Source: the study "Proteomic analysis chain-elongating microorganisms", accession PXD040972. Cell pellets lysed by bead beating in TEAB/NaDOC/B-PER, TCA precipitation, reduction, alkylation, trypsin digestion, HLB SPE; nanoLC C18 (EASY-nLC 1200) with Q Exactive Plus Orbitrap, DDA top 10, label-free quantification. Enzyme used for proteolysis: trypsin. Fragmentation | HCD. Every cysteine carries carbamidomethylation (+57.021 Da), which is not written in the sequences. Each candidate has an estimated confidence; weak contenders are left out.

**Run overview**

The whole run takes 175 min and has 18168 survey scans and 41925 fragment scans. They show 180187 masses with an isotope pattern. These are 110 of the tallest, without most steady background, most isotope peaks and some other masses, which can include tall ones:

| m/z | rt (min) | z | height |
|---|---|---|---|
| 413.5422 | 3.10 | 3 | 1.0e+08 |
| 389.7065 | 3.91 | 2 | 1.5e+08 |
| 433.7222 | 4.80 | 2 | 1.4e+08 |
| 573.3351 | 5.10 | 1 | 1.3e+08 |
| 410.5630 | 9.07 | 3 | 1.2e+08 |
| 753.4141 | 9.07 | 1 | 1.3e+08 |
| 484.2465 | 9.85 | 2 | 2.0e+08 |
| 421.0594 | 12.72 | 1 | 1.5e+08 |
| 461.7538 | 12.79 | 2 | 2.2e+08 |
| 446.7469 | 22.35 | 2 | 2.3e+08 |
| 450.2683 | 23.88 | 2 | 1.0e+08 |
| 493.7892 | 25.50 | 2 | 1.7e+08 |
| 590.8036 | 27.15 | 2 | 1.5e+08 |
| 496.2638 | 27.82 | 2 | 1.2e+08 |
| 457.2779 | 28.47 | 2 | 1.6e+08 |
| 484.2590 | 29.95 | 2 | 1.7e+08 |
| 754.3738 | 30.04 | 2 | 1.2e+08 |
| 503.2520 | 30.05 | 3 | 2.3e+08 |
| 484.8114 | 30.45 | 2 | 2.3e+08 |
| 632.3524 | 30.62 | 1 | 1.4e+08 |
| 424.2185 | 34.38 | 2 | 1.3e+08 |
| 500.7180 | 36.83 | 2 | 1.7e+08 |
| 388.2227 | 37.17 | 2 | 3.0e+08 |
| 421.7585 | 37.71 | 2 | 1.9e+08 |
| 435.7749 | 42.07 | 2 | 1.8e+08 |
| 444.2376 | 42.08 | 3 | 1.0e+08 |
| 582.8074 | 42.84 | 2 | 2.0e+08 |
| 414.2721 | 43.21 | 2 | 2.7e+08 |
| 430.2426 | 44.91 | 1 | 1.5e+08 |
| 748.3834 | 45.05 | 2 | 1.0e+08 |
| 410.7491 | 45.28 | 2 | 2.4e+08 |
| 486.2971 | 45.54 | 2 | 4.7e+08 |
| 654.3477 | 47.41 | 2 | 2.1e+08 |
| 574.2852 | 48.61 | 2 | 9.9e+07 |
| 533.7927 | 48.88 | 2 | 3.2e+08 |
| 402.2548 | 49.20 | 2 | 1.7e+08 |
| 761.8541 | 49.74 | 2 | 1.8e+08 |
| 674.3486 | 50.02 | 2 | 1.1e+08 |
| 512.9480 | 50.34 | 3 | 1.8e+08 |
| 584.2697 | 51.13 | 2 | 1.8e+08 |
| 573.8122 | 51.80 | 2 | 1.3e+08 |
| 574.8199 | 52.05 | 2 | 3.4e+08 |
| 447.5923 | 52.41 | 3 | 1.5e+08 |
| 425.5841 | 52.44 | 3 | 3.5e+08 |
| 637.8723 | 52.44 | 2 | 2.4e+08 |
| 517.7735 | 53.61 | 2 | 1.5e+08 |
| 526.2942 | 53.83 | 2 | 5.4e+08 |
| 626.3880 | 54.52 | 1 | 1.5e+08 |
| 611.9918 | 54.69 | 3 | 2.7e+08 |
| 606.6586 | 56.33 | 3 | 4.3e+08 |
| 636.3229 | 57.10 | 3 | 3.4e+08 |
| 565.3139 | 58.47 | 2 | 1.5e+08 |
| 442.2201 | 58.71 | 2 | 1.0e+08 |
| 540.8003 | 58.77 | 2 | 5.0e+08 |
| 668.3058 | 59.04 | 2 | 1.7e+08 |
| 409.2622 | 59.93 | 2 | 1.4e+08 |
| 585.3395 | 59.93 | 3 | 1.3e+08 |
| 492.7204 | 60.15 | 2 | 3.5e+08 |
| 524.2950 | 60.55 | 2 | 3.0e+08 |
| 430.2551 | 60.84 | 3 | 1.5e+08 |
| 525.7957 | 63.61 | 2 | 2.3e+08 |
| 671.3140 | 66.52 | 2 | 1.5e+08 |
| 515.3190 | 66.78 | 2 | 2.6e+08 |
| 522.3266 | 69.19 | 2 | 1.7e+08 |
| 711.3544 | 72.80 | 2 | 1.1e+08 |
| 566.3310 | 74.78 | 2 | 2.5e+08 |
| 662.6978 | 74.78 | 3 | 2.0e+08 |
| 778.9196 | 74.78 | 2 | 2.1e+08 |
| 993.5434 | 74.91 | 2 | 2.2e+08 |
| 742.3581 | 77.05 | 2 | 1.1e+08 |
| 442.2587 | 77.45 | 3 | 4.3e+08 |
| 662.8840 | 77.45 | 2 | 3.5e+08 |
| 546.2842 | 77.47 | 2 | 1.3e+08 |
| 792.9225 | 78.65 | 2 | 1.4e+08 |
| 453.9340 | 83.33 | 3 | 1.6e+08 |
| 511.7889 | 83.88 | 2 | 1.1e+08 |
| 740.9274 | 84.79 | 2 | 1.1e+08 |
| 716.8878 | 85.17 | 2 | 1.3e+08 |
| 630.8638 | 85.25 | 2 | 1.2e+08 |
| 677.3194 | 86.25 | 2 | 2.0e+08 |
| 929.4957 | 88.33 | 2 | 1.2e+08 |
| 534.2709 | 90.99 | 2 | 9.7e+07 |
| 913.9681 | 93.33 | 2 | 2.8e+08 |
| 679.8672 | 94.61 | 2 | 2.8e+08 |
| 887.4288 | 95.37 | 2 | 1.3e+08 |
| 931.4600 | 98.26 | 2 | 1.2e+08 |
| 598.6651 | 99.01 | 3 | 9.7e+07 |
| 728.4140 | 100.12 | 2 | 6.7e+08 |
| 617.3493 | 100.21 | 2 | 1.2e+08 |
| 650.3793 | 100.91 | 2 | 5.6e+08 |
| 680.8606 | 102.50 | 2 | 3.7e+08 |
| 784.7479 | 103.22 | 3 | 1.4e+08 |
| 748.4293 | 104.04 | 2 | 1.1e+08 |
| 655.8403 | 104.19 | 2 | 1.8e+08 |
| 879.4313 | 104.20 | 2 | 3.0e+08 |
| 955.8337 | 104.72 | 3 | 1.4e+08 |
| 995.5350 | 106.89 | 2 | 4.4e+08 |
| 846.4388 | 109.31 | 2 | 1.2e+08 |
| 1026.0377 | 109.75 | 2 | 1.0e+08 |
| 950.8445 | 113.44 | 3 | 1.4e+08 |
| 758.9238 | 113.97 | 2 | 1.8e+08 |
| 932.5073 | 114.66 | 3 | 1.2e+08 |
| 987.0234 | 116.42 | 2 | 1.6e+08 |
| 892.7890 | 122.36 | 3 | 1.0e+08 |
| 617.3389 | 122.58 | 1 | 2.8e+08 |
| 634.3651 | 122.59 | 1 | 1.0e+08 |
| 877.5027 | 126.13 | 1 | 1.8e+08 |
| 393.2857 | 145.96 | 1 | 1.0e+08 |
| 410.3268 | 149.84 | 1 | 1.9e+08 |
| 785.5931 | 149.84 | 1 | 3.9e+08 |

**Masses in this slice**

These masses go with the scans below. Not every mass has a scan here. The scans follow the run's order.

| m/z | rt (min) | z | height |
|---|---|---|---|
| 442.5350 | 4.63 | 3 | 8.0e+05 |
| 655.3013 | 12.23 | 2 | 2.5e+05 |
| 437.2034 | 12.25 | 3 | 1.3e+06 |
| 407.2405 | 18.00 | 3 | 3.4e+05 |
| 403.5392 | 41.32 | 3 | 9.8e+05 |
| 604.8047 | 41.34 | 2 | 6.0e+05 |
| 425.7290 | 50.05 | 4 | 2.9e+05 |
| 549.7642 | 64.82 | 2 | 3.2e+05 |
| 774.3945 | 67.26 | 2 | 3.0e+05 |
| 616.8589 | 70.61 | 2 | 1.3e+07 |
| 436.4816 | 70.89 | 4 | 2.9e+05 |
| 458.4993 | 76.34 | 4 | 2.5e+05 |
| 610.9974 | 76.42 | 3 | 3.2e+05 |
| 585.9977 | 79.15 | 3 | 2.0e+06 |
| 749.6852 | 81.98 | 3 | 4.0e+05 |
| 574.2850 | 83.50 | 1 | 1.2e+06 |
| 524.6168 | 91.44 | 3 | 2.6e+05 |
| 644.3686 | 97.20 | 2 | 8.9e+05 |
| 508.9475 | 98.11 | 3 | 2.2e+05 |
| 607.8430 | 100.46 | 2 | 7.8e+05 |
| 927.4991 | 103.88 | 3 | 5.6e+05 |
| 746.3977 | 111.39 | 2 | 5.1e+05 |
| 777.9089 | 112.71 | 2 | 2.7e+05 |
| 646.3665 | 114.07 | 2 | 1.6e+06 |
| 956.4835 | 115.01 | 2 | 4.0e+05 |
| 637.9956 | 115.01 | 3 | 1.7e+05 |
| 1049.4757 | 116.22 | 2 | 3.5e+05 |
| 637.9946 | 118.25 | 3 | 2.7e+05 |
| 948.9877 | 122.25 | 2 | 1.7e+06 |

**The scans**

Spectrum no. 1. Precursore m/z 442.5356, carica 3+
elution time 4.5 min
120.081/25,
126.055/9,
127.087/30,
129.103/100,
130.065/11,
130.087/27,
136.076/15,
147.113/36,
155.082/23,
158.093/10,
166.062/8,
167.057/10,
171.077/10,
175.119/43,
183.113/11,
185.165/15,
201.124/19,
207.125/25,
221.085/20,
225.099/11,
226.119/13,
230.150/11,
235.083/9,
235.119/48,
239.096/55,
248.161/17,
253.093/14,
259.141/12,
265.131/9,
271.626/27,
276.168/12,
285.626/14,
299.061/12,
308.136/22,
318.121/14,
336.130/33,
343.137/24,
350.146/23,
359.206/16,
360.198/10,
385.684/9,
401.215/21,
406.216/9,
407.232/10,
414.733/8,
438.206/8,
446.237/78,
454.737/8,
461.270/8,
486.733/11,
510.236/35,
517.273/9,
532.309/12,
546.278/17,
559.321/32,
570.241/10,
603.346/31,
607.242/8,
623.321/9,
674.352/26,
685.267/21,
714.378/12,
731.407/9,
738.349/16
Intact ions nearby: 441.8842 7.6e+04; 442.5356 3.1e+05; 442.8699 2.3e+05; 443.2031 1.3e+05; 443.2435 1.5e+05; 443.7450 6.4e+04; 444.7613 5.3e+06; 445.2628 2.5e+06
Possible identities:
1) ESHPHDISM[Oxidation]TR (almost certain)
Marked peaks:
mz,ion
175.119,y1
276.168,y2
510.236,y4
623.321,y5
738.349,y6
438.206,y7++
486.733,y8++
158.093,y1-NH3
259.141,y2-NH3
359.206,y3-CH4SO
446.237,y4-CH4SO
559.321,y5-CH4SO
674.352,y6-CH4SO
454.737,y8-CH4SO++
336.130,b3-H2O
570.241,b5-H2O
285.626,b5-H2O++
685.267,b6-H2O
343.137,b6-H2O++
350.146,int. PHD

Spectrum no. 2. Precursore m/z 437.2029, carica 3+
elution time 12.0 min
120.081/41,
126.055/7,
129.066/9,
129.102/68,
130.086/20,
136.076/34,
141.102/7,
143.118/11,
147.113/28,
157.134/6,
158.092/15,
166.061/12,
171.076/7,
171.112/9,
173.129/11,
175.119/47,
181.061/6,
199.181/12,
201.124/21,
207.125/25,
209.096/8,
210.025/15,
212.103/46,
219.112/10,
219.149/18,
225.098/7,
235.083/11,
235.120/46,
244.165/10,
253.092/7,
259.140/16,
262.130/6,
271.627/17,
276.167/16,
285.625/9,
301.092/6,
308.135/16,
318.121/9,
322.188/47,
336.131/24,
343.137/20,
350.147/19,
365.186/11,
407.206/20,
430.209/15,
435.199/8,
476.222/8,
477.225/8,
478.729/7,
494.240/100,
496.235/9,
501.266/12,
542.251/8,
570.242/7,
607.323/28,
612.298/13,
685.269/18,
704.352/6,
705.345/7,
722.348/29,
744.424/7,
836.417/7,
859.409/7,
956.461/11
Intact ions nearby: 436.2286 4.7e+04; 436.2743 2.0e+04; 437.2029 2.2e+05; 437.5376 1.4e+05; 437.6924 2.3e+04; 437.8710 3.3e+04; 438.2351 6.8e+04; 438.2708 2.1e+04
Against scan 1, this peptide measures about 16.00 Da lighter. Shared peaks include scan 1's y1 and y2. Moved by the same mass, divided by the ion's charge: that scan's y4 to 494.240, y5 to 607.323, y6 to 722.348, y7++ to 430.209, y8++ to 478.729.
Possible identities:
1) ESHPHDISMTR (almost certain)
Marked peaks:
mz,ion
175.119,y1
276.167,y2
407.206,y3
494.240,y4
607.323,y5
722.348,y6
859.409,y7
430.209,y7++
956.461,y8
478.729,y8++
158.092,y1-NH3
259.140,y2-NH3
336.131,b3-H2O
570.242,b5-H2O
285.625,b5-H2O++
685.269,b6-H2O
343.137,b6-H2O++
350.147,int. PHD

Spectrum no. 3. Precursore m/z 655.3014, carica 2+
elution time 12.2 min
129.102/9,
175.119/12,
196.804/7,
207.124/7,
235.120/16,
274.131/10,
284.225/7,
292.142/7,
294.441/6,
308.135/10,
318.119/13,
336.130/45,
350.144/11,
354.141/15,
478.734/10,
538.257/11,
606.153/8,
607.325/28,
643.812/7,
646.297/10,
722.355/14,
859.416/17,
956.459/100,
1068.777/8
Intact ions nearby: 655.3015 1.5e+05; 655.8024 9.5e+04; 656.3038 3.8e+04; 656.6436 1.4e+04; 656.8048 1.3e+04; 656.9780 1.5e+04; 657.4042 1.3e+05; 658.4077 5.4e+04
Same neutral mass as scan 2, in a different charge state and at about the same time. Shared peaks include scan 2's y1, y5, y6, y7, y8 and y8++.
Possible identities:
1) ESHPHDISMTR (almost certain)
Marked peaks:
mz,ion
175.119,y1
607.325,y5
722.355,y6
859.416,y7
956.459,y8
478.734,y8++
354.141,b3
538.257,y9-H2O++
336.130,b3-H2O
646.297,parent-H2O++
207.124,int. HP-CO
235.120,int. HP
350.144,int. PHD

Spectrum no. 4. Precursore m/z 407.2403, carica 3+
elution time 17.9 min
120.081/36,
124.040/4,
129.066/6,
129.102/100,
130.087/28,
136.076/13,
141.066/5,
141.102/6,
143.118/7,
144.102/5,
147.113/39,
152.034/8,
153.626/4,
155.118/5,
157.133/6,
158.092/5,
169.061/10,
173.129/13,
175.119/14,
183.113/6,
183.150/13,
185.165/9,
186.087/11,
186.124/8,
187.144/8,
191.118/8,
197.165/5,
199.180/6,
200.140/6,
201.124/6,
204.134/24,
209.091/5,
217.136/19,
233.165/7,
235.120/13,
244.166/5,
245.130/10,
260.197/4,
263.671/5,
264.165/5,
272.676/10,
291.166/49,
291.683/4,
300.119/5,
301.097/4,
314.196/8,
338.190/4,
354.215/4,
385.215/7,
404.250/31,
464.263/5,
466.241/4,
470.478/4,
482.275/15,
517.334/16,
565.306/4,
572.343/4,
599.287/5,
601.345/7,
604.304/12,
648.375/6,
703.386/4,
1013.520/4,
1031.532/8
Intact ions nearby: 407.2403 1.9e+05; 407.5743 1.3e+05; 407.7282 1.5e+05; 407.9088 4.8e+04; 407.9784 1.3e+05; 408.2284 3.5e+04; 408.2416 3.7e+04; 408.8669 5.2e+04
Possible identities:
1) KKDTVMIISGK (almost certain)
Marked peaks:
mz,ion
147.113,y1
204.134,y2
291.166,y3
404.250,y4
517.334,y5
648.375,y6
129.102,b2++
572.343,b5
703.386,b6
130.087,y1-NH3
186.124,y2-H2O
354.215,b3-H2O
173.129,int. TV-CO
183.113,int. TV-H2O
201.124,int. TV
217.136,int. MI-CO
245.130,int. MI

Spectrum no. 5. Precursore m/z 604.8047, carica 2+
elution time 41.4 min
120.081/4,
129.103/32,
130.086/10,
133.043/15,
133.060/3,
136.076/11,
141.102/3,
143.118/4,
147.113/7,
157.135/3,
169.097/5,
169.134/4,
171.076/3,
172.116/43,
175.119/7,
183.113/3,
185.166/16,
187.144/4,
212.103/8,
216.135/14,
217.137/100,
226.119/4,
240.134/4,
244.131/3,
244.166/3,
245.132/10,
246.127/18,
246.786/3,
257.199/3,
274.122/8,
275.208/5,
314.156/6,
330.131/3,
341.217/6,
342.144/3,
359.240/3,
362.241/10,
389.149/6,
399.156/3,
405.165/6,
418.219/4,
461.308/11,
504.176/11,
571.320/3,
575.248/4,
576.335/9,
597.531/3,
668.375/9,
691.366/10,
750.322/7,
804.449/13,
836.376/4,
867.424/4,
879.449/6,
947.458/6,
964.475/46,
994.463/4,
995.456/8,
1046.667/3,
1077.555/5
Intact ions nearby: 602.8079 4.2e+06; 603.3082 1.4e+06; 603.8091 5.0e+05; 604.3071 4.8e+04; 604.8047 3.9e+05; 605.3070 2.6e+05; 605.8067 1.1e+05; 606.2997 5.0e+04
Possible identities:
1) MICLDDVSKK (almost certain)
Marked peaks:
mz,ion
147.113,y1
275.208,y2
362.241,y3
461.308,y4
576.335,y5
691.366,y6
804.449,y7
964.475,y8
1077.555,y9
245.132,b2
405.165,b3
129.103,y1-H2O
130.086,y1-NH3
257.199,y2-H2O
947.458,y8-NH3
217.137,a2
216.135,int. SK
246.127,int. IC-CO
274.122,int. IC
330.131,int. DDV
389.149,int. CLD
504.176,int. CLDD
133.043,Imm-C(cam)

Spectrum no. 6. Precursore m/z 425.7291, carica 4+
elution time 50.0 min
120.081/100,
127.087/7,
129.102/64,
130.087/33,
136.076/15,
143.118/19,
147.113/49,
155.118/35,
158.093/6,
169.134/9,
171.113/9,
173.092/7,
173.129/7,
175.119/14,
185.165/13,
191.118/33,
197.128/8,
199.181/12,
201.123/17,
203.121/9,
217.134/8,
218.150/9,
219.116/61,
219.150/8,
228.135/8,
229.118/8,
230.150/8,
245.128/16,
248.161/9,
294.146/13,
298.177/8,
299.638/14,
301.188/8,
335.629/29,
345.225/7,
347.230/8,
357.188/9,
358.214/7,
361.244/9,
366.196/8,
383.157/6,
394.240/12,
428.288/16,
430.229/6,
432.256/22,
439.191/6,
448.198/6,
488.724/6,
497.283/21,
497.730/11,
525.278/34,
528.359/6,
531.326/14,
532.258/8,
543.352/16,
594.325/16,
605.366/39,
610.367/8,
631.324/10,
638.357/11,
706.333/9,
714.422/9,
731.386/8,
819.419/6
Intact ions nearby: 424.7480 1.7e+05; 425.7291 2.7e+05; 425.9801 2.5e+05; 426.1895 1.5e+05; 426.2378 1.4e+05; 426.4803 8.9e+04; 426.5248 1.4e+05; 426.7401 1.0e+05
Possible identities:
1) AERPAIVMTHGFSGVK (highly likely)
Marked peaks:
mz,ion
147.113,y1
594.325,y6
731.386,y7
366.196,y7++
357.188,b3
525.278,b5
638.357,b6
129.102,y1-H2O
130.087,y1-NH3
173.092,a2
497.283,a5
610.367,a6
120.081,Imm-F

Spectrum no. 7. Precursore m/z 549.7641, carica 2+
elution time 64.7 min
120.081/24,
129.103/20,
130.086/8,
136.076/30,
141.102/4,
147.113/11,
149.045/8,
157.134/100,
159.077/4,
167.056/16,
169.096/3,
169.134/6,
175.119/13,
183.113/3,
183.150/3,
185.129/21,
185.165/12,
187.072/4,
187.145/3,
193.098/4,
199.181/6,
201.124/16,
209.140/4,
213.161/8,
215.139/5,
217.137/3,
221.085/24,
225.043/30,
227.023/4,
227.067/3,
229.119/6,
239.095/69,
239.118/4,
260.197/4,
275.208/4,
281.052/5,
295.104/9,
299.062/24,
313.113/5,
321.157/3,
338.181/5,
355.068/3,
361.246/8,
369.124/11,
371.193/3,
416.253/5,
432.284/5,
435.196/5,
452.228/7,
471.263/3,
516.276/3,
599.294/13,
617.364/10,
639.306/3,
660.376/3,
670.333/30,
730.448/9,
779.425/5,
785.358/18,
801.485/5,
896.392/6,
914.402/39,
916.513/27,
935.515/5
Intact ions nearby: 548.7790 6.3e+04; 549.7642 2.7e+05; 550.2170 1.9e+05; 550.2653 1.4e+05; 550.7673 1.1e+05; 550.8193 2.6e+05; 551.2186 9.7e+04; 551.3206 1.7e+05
Possible identities:
1) AIEDAFNYR (almost certain)
Marked peaks:
mz,ion
175.119,y1
338.181,y2
452.228,y3
599.294,y4
670.333,y5
785.358,y6
914.402,y7
185.129,b2
321.157,y2-NH3
435.196,y3-NH3
896.392,y7-H2O
157.134,a2
159.077,int. DA-CO
187.072,int. DA
120.081,Imm-F
136.076,Imm-Y

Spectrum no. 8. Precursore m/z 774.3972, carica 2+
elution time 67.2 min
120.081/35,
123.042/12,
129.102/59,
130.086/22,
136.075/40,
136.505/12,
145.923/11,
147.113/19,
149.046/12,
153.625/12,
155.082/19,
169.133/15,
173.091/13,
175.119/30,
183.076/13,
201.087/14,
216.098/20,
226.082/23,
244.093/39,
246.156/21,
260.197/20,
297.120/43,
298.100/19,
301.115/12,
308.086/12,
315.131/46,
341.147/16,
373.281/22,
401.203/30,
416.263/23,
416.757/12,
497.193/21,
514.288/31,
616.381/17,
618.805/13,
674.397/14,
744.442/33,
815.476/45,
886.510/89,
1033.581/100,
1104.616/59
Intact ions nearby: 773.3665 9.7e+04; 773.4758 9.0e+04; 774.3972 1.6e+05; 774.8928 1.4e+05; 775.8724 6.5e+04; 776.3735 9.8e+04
Possible identities:
1) EANEAFAAQSIAVAR (almost certain)
Marked peaks:
mz,ion
175.119,y1
246.156,y2
416.263,y4
616.381,y6
744.442,y7
815.476,y8
886.510,y9
1033.581,y10
1104.616,y11
201.087,b2
315.131,b3
183.076,b2-H2O
297.120,b3-H2O
173.091,a2
216.098,int. QS
226.082,int. NE-H2O
244.093,int. NE
120.081,Imm-F

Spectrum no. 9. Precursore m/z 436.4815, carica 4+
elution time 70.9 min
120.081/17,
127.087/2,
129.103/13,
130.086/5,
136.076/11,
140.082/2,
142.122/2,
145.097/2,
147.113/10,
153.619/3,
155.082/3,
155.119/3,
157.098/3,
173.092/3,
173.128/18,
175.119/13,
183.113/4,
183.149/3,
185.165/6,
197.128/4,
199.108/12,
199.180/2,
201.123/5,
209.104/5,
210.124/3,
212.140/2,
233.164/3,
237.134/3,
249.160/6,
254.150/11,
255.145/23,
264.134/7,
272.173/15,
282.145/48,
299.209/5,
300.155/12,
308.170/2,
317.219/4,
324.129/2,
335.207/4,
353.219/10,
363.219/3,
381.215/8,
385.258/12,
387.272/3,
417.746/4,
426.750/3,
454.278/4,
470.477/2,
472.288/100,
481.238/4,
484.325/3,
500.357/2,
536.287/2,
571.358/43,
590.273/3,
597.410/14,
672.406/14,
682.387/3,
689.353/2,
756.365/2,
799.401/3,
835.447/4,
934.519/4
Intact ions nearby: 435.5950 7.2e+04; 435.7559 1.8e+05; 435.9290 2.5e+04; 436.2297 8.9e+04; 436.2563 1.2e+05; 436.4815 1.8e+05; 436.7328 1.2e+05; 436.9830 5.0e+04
Possible identities:
1) VGSQLDAHVFSFHAVK selected as M+1 (highly likely)
Marked peaks:
mz,ion
147.113,y1
317.219,y3
454.278,y4
201.123,y5+++
835.447,y7
934.519,y8
536.287,y9++
157.098,b2
130.086,y1-NH3
299.209,y3-H2O
129.103,a2
120.081,Imm-F

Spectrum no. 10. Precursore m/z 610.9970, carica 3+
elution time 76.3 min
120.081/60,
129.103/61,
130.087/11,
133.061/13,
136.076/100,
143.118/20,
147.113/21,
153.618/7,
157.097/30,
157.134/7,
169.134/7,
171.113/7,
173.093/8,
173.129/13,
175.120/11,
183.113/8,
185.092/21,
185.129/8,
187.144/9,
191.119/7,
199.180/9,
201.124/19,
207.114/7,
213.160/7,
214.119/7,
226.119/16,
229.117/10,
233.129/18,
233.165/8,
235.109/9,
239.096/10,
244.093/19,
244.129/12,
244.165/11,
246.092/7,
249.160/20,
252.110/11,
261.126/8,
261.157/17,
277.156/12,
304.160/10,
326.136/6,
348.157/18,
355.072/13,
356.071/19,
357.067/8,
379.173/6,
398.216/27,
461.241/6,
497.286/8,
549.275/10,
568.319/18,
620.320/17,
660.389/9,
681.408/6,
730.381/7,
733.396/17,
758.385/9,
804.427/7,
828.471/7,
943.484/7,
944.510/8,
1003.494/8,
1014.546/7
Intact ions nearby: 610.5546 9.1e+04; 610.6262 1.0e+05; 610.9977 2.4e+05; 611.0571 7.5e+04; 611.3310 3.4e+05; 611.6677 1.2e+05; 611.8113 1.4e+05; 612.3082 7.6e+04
Possible identities:
1) SPYLIDKADFIAVHNK (almost certain)
Marked peaks:
mz,ion
147.113,y1
261.157,y2
398.216,y3
497.286,y4
568.319,y5
681.408,y6
828.471,y7
1014.546,y9
185.092,b2
348.157,b3
461.241,b4
129.103,y1-H2O
130.087,y1-NH3
244.129,y2-NH3
620.320,y11-H2O++
157.097,a2
143.118,int. AV-CO
157.134,int. IA-CO
171.113,int. AV
185.129,int. IA
201.124,int. ID-CO
229.117,int. ID
233.129,int. PY-CO
249.160,int. YL-CO
252.110,int. HN
261.126,int. PY
277.156,int. YL
120.081,Imm-F
136.076,Imm-Y

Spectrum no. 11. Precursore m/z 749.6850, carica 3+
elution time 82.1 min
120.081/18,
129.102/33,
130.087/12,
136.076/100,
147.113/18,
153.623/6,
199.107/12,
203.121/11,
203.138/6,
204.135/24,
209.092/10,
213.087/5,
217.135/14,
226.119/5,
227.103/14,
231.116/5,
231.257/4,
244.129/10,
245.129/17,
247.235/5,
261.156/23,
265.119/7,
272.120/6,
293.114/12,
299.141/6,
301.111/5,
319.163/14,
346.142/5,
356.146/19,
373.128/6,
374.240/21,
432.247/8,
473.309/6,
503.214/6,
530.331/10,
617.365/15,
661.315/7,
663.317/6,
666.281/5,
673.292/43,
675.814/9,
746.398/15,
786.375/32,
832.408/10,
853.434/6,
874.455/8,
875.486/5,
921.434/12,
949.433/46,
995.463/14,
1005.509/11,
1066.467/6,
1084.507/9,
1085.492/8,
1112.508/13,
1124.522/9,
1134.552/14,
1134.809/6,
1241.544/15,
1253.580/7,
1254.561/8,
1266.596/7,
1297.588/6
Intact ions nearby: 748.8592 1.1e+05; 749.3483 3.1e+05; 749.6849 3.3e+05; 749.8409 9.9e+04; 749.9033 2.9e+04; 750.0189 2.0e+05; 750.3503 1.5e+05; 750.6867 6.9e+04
Possible identities:
1) TREGNDLYYEMQESGVINK selected as M+1 (almost certain)
Marked peaks:
mz,ion
147.113,y1
261.156,y2
374.240,y3
473.309,y4
530.331,y5
617.365,y6
746.398,y7
874.455,y8
1005.509,y9
1134.552,y10
1297.588,y11
673.292,b6
786.375,b7
949.433,b8
1112.508,b9
1241.544,b10
129.102,y1-H2O
130.087,y1-NH3
244.129,y2-NH3
921.434,y16-H2O++
1084.507,a9
265.119,int. YE-CO
293.114,int. YE
136.076,Imm-Y

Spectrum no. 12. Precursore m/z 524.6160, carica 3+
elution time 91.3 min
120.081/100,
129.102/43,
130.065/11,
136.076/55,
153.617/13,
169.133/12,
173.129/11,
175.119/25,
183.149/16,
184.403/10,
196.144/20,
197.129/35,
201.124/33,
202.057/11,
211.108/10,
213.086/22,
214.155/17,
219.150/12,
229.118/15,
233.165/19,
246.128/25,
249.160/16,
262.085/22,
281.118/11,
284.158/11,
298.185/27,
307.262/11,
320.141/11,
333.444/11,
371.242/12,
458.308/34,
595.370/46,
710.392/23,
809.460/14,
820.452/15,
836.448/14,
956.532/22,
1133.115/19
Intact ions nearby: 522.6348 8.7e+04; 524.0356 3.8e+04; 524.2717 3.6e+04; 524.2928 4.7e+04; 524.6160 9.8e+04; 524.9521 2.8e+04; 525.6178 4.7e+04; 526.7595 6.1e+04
Possible identities:
1) QLTCIFVDHGLLR (almost certain)
Marked peaks:
mz,ion
175.119,y1
458.308,y4
595.370,y5
298.185,y5++
710.392,y6
809.460,y7
956.532,y8
214.155,a2
120.081,Imm-F

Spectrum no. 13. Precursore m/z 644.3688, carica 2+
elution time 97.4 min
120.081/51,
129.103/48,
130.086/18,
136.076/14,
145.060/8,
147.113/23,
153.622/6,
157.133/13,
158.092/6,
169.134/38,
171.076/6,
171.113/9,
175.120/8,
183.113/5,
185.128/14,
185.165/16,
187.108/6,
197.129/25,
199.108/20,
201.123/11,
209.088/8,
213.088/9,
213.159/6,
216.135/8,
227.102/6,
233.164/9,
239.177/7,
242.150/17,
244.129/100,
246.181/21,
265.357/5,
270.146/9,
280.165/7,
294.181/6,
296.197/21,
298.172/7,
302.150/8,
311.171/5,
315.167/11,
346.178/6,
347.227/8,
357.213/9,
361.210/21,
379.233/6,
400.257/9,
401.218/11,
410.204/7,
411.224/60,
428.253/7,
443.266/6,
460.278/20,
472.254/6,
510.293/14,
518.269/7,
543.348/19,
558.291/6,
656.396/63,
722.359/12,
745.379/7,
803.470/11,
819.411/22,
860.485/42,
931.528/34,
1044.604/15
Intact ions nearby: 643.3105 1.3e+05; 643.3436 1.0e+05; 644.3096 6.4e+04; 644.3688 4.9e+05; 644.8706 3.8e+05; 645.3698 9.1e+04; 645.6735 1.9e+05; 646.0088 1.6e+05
Possible identities:
1) SGVLAGFPVVDVK (almost certain)
Marked peaks:
mz,ion
147.113,y1
246.181,y2
361.210,y3
460.278,y4
656.396,y6
803.470,y7
860.485,y8
931.528,y9
1044.604,y10
145.060,b2
244.129,b3
357.213,b4
428.253,b5
129.103,y1-H2O
130.086,y1-NH3
216.135,a3
400.257,a5
157.133,int. LA-CO
169.134,int. PV-CO
185.128,int. LA
185.165,int. VL-CO
197.129,int. PV
213.159,int. VL
242.150,int. LAG
296.197,int. PVV
302.150,int. GFP
401.218,int. GFPV
411.224,int. PVVD
443.266,int. FPVV
510.293,int. PVVDV
120.081,Imm-F

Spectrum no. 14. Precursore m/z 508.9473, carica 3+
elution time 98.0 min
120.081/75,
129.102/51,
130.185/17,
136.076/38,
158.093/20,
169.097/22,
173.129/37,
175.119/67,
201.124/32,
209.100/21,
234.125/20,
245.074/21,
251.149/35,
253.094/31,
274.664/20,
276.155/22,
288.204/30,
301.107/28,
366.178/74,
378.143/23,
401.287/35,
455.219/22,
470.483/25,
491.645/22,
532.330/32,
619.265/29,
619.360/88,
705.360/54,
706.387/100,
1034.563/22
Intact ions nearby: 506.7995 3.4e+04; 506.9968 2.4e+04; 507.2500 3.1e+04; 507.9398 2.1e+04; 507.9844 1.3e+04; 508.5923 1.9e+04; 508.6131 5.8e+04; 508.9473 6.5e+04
Possible identities:
1) IHDPIEISSMILR selected as M+1 (almost certain)
Marked peaks:
mz,ion
175.119,y1
288.204,y2
401.287,y3
532.330,y4
619.360,y5
706.387,y6
251.149,b2
366.178,b3
705.360,b6
158.093,y1-NH3
173.129,int. IS-CO
201.124,int. IS
253.094,int. HD

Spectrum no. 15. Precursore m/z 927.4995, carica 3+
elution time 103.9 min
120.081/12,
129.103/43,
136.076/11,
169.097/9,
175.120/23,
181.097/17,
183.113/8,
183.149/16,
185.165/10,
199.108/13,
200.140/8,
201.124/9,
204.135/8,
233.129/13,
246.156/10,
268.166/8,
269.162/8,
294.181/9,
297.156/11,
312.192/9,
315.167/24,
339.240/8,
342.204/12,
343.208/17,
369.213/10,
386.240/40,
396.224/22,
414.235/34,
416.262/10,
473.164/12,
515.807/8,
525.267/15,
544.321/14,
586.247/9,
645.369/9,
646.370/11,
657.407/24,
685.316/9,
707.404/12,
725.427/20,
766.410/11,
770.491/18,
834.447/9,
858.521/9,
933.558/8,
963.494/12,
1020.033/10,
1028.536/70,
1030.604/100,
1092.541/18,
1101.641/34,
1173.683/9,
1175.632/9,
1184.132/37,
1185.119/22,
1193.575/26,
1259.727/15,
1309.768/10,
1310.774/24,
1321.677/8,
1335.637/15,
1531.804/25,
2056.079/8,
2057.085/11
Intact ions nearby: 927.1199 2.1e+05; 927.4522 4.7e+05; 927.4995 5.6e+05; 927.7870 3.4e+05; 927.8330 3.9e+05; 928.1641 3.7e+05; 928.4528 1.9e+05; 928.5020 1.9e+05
Possible identities:
1) KADVPTIPGIQEPIKTEEQALEFAR (almost certain)
Marked peaks:
mz,ion
175.120,y1
246.156,y2
834.447,y7
963.494,y8
1092.541,y9
1193.575,y10
1321.677,y11
1531.804,y13
766.410,y13++
2056.079,y18
1028.536,y18++
1184.132,y21++
200.140,b2
315.167,b3
414.235,b4
725.427,b7
1020.033,y18-NH3++
1175.632,y21-NH3++
183.113,b2-NH3
297.156,b3-H2O
396.224,b4-H2O
199.108,b4-NH3++
707.404,b7-H2O
2057.085,b19-H2O
386.240,a4
268.166,int. IPG
294.181,int. PTI-H2O
312.192,int. PTI
339.240,int. PIK
369.213,int. TIPG
525.267,int. PGIQE
120.081,Imm-F

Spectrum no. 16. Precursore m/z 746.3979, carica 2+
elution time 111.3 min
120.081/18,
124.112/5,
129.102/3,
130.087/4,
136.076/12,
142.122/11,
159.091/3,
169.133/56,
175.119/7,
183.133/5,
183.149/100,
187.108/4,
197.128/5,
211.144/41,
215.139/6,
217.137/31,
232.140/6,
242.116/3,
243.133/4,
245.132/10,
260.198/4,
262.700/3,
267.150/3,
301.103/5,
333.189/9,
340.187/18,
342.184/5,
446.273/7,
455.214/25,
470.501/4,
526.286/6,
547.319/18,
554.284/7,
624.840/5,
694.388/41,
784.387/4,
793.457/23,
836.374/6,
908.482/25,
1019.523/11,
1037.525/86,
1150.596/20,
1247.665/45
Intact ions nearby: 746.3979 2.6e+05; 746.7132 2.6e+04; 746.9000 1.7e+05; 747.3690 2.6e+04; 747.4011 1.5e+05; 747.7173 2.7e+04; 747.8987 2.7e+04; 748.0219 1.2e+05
Possible identities: not identified

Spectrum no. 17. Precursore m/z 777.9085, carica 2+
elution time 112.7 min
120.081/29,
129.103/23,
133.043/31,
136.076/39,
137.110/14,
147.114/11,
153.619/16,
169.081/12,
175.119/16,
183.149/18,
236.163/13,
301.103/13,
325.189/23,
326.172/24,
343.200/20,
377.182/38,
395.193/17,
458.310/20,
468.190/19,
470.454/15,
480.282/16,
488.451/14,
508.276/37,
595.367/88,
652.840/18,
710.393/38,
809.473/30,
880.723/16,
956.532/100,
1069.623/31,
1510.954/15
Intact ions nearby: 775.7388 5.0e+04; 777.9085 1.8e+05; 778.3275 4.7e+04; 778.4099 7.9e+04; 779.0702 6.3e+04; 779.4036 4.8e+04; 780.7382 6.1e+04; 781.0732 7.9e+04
Compared with scan 12, the neutral mass is about 17.02 Da lighter. Shared peaks include that scan's y1, y4, y5, y6, y7 and y8.
Possible identities:
1) [Gln->pyro-Glu]-QLTCIFVDHGLLR (almost certain)
Marked peaks:
mz,ion
175.119,y1
458.310,y4
595.367,y5
710.393,y6
809.473,y7
956.532,y8
1069.623,y9
326.172,b3
468.190,b4-H2O
120.081,Imm-F
133.043,Imm-C(cam)

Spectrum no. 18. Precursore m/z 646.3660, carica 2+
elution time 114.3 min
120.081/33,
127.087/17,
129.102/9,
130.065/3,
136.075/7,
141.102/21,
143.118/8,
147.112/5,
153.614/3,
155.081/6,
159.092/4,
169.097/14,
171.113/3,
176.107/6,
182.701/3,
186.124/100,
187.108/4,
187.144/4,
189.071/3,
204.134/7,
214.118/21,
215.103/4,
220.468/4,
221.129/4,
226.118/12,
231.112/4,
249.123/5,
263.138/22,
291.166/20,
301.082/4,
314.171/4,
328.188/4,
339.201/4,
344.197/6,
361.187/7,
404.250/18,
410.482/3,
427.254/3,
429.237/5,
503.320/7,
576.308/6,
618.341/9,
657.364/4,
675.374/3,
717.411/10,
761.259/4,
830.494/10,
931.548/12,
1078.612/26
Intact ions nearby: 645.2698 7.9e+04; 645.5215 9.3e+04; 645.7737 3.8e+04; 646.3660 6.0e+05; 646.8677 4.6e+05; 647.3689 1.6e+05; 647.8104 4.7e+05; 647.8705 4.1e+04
Possible identities:
1) NVFTIVDVLSGK (almost certain)
Marked peaks:
mz,ion
147.112,y1
204.134,y2
291.166,y3
404.250,y4
503.320,y5
618.341,y6
717.411,y7
830.494,y8
931.548,y9
1078.612,y10
214.118,b2
361.187,b3
129.102,y1-H2O
187.108,y2-NH3
657.364,b6-NH3
186.124,a2
215.103,int. VD
221.129,int. FT-CO
231.112,int. FT-H2O
249.123,int. FT
314.171,int. VDV
328.188,int. IVD
427.254,int. IVDV
429.237,int. TIVD
120.081,Imm-F

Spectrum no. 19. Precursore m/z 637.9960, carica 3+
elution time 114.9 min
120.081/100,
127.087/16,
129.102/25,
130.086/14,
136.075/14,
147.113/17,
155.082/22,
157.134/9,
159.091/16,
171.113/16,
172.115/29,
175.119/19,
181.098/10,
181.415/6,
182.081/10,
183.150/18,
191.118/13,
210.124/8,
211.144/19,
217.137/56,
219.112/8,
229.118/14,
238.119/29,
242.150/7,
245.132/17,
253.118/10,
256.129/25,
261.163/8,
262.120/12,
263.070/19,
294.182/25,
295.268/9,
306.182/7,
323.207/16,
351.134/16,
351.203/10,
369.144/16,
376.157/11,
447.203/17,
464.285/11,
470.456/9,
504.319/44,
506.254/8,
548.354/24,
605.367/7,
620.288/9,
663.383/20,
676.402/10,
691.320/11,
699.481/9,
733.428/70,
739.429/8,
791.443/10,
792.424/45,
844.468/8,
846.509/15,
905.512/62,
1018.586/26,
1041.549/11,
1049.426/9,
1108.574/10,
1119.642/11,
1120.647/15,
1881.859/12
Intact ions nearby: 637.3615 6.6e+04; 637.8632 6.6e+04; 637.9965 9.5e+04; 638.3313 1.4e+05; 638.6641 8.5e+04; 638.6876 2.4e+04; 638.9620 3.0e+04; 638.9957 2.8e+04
Possible identities:
1) MIFNNAIDM[Oxidation]IGATPLFK (almost certain)
Marked peaks:
mz,ion
147.113,y1
294.182,y2
504.319,y4
605.367,y5
676.402,y6
733.428,y7
846.509,y8
1108.574,y10
245.132,b2
620.288,b5
691.320,b6
129.102,y1-H2O
130.086,y1-NH3
217.137,a2
242.150,int. IGA
376.157,int. IDM[Oxidation]
447.203,int. FNNA
120.081,Imm-F

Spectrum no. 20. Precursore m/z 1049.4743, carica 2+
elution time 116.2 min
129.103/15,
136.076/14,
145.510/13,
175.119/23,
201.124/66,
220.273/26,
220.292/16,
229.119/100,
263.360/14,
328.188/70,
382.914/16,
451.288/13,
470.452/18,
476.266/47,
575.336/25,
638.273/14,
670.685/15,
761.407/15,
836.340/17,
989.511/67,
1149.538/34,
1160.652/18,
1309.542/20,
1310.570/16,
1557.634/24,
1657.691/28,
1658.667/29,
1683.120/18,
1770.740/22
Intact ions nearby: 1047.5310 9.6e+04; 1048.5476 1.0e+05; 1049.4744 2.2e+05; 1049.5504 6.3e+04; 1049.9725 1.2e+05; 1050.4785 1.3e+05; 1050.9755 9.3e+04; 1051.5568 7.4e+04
Possible identities:
1) DLVITSCCCPMWVGMLR (almost certain)
Marked peaks:
mz,ion
175.119,y1
476.266,y4
575.336,y5
761.407,y6
989.511,y8
1149.538,y9
1657.691,y13
229.119,b2
328.188,b3
201.124,a2

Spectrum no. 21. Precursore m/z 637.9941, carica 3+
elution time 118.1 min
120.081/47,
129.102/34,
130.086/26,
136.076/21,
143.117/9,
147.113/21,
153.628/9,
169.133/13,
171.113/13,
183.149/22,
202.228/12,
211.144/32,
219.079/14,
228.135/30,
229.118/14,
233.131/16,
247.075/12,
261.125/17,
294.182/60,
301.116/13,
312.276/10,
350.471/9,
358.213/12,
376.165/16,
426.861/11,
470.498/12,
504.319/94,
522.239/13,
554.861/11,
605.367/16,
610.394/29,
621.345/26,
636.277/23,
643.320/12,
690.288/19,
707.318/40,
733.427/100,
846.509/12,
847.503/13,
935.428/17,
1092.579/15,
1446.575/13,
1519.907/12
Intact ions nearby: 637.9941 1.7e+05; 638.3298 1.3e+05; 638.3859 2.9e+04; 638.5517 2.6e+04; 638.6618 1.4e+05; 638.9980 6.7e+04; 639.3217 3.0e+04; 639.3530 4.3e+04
The same precursor as scan 19, but 3 min later. A modification may sit on another residue here, which would move the fragments between the two sites. The peaks in common include that scan's y1, y2, y4, y5, y7 and y8.
Possible identities:
1) M[Oxidation]IFNNAIDMIGATPLFK (almost certain)
Marked peaks:
mz,ion
147.113,y1
294.182,y2
504.319,y4
605.367,y5
733.427,y7
846.509,y8
1092.579,y10
261.125,b2
522.239,b4
636.277,b5
707.318,b6
935.428,b8
129.102,y1-H2O
130.086,y1-NH3
358.213,y7-H2O++
643.320,b6-CH4SO
690.288,b6-NH3
233.131,a2
143.117,int. IG-CO
171.113,int. IG
183.149,int. PL-CO
211.144,int. PL
219.079,int. DM-CO
229.118,int. ID
247.075,int. DM
120.081,Imm-F

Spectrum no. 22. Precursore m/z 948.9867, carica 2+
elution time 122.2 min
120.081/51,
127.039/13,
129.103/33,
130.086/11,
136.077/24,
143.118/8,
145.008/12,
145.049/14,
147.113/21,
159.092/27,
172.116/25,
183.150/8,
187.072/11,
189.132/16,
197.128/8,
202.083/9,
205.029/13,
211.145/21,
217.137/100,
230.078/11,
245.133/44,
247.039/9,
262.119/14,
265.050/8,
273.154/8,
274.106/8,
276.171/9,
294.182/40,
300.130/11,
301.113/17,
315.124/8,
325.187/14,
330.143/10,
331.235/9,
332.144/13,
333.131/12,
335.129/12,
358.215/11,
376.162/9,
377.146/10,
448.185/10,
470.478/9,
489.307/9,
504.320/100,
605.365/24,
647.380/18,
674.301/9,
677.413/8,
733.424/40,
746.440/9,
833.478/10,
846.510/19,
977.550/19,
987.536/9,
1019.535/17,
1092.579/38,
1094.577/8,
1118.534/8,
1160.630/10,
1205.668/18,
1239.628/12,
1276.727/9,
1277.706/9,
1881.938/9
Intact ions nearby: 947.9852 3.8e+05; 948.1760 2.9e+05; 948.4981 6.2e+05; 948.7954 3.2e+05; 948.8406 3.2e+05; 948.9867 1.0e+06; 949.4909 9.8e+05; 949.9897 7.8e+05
Possible identities:
1) MIFNN[Deamidated]AIDMIGATPLFK (about even)
2) MIFN[Deamidated]NAIDMIGATPLFK (less likely)
3) MIFNNAIDMIGATPLFK selected as M+1 (less likely)
Marked peaks, taking the likeliest candidate:
mz,ion
147.113,y1
294.182,y2
504.320,y4
605.365,y5
733.424,y7
846.510,y8
977.550,y9
1092.579,y10
1205.668,y11
245.133,b2
129.103,y1-H2O
130.086,y1-NH3
276.171,y2-H2O
674.301,b6-H2O
217.137,a2
183.150,int. PL-CO
187.072,int. N[Deamidated]A
202.083,int. NN[Deamidated]-CO
211.145,int. PL
230.078,int. NN[Deamidated]
262.119,int. FN
301.113,int. NN[Deamidated]A
358.215,int. PLF
377.146,int. FNN[Deamidated]
448.185,int. FNN[Deamidated]A
120.081,Imm-F

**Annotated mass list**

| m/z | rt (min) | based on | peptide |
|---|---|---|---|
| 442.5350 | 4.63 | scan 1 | ESHPHDISM[Oxidation]TR |
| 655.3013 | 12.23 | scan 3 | ESHPHDISMTR |
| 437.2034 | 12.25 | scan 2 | ESHPHDISMTR |
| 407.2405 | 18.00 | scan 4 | KKDTVMIISGK |
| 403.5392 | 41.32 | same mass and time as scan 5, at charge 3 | MICLDDVSKK |
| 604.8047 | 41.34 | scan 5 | MICLDDVSKK |
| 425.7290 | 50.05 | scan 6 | AERPAIVMTHGFSGVK |
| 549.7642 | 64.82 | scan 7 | AIEDAFNYR |
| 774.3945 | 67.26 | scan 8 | EANEAFAAQSIAVAR |
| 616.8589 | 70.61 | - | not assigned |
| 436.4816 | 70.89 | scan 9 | VGSQLDAHVFSFHAVK selected as M+1 |
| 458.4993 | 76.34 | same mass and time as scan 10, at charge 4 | SPYLIDKADFIAVHNK |
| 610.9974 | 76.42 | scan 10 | SPYLIDKADFIAVHNK |
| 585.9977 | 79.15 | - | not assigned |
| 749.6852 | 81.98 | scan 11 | TREGNDLYYEMQESGVINK selected as M+1 |
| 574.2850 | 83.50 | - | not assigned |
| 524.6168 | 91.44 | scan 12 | QLTCIFVDHGLLR |
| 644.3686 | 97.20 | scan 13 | SGVLAGFPVVDVK |
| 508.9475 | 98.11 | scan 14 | IHDPIEISSMILR selected as M+1 |
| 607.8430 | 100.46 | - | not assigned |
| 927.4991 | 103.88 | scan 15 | KADVPTIPGIQEPIKTEEQALEFAR |
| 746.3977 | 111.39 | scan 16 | not assigned |
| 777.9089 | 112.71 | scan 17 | [Gln->pyro-Glu]-QLTCIFVDHGLLR |
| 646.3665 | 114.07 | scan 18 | NVFTIVDVLSGK |
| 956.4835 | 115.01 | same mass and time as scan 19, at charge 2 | MIFNNAIDM[Oxidation]IGATPLFK |
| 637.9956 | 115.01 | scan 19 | MIFNNAIDM[Oxidation]IGATPLFK |
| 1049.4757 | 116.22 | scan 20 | DLVITSCCCPMWVGMLR |
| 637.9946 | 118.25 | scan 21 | M[Oxidation]IFNNAIDMIGATPLFK |
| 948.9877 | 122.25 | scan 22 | MIFNN[Deamidated]AIDMIGATPLFK (modification uncertain) |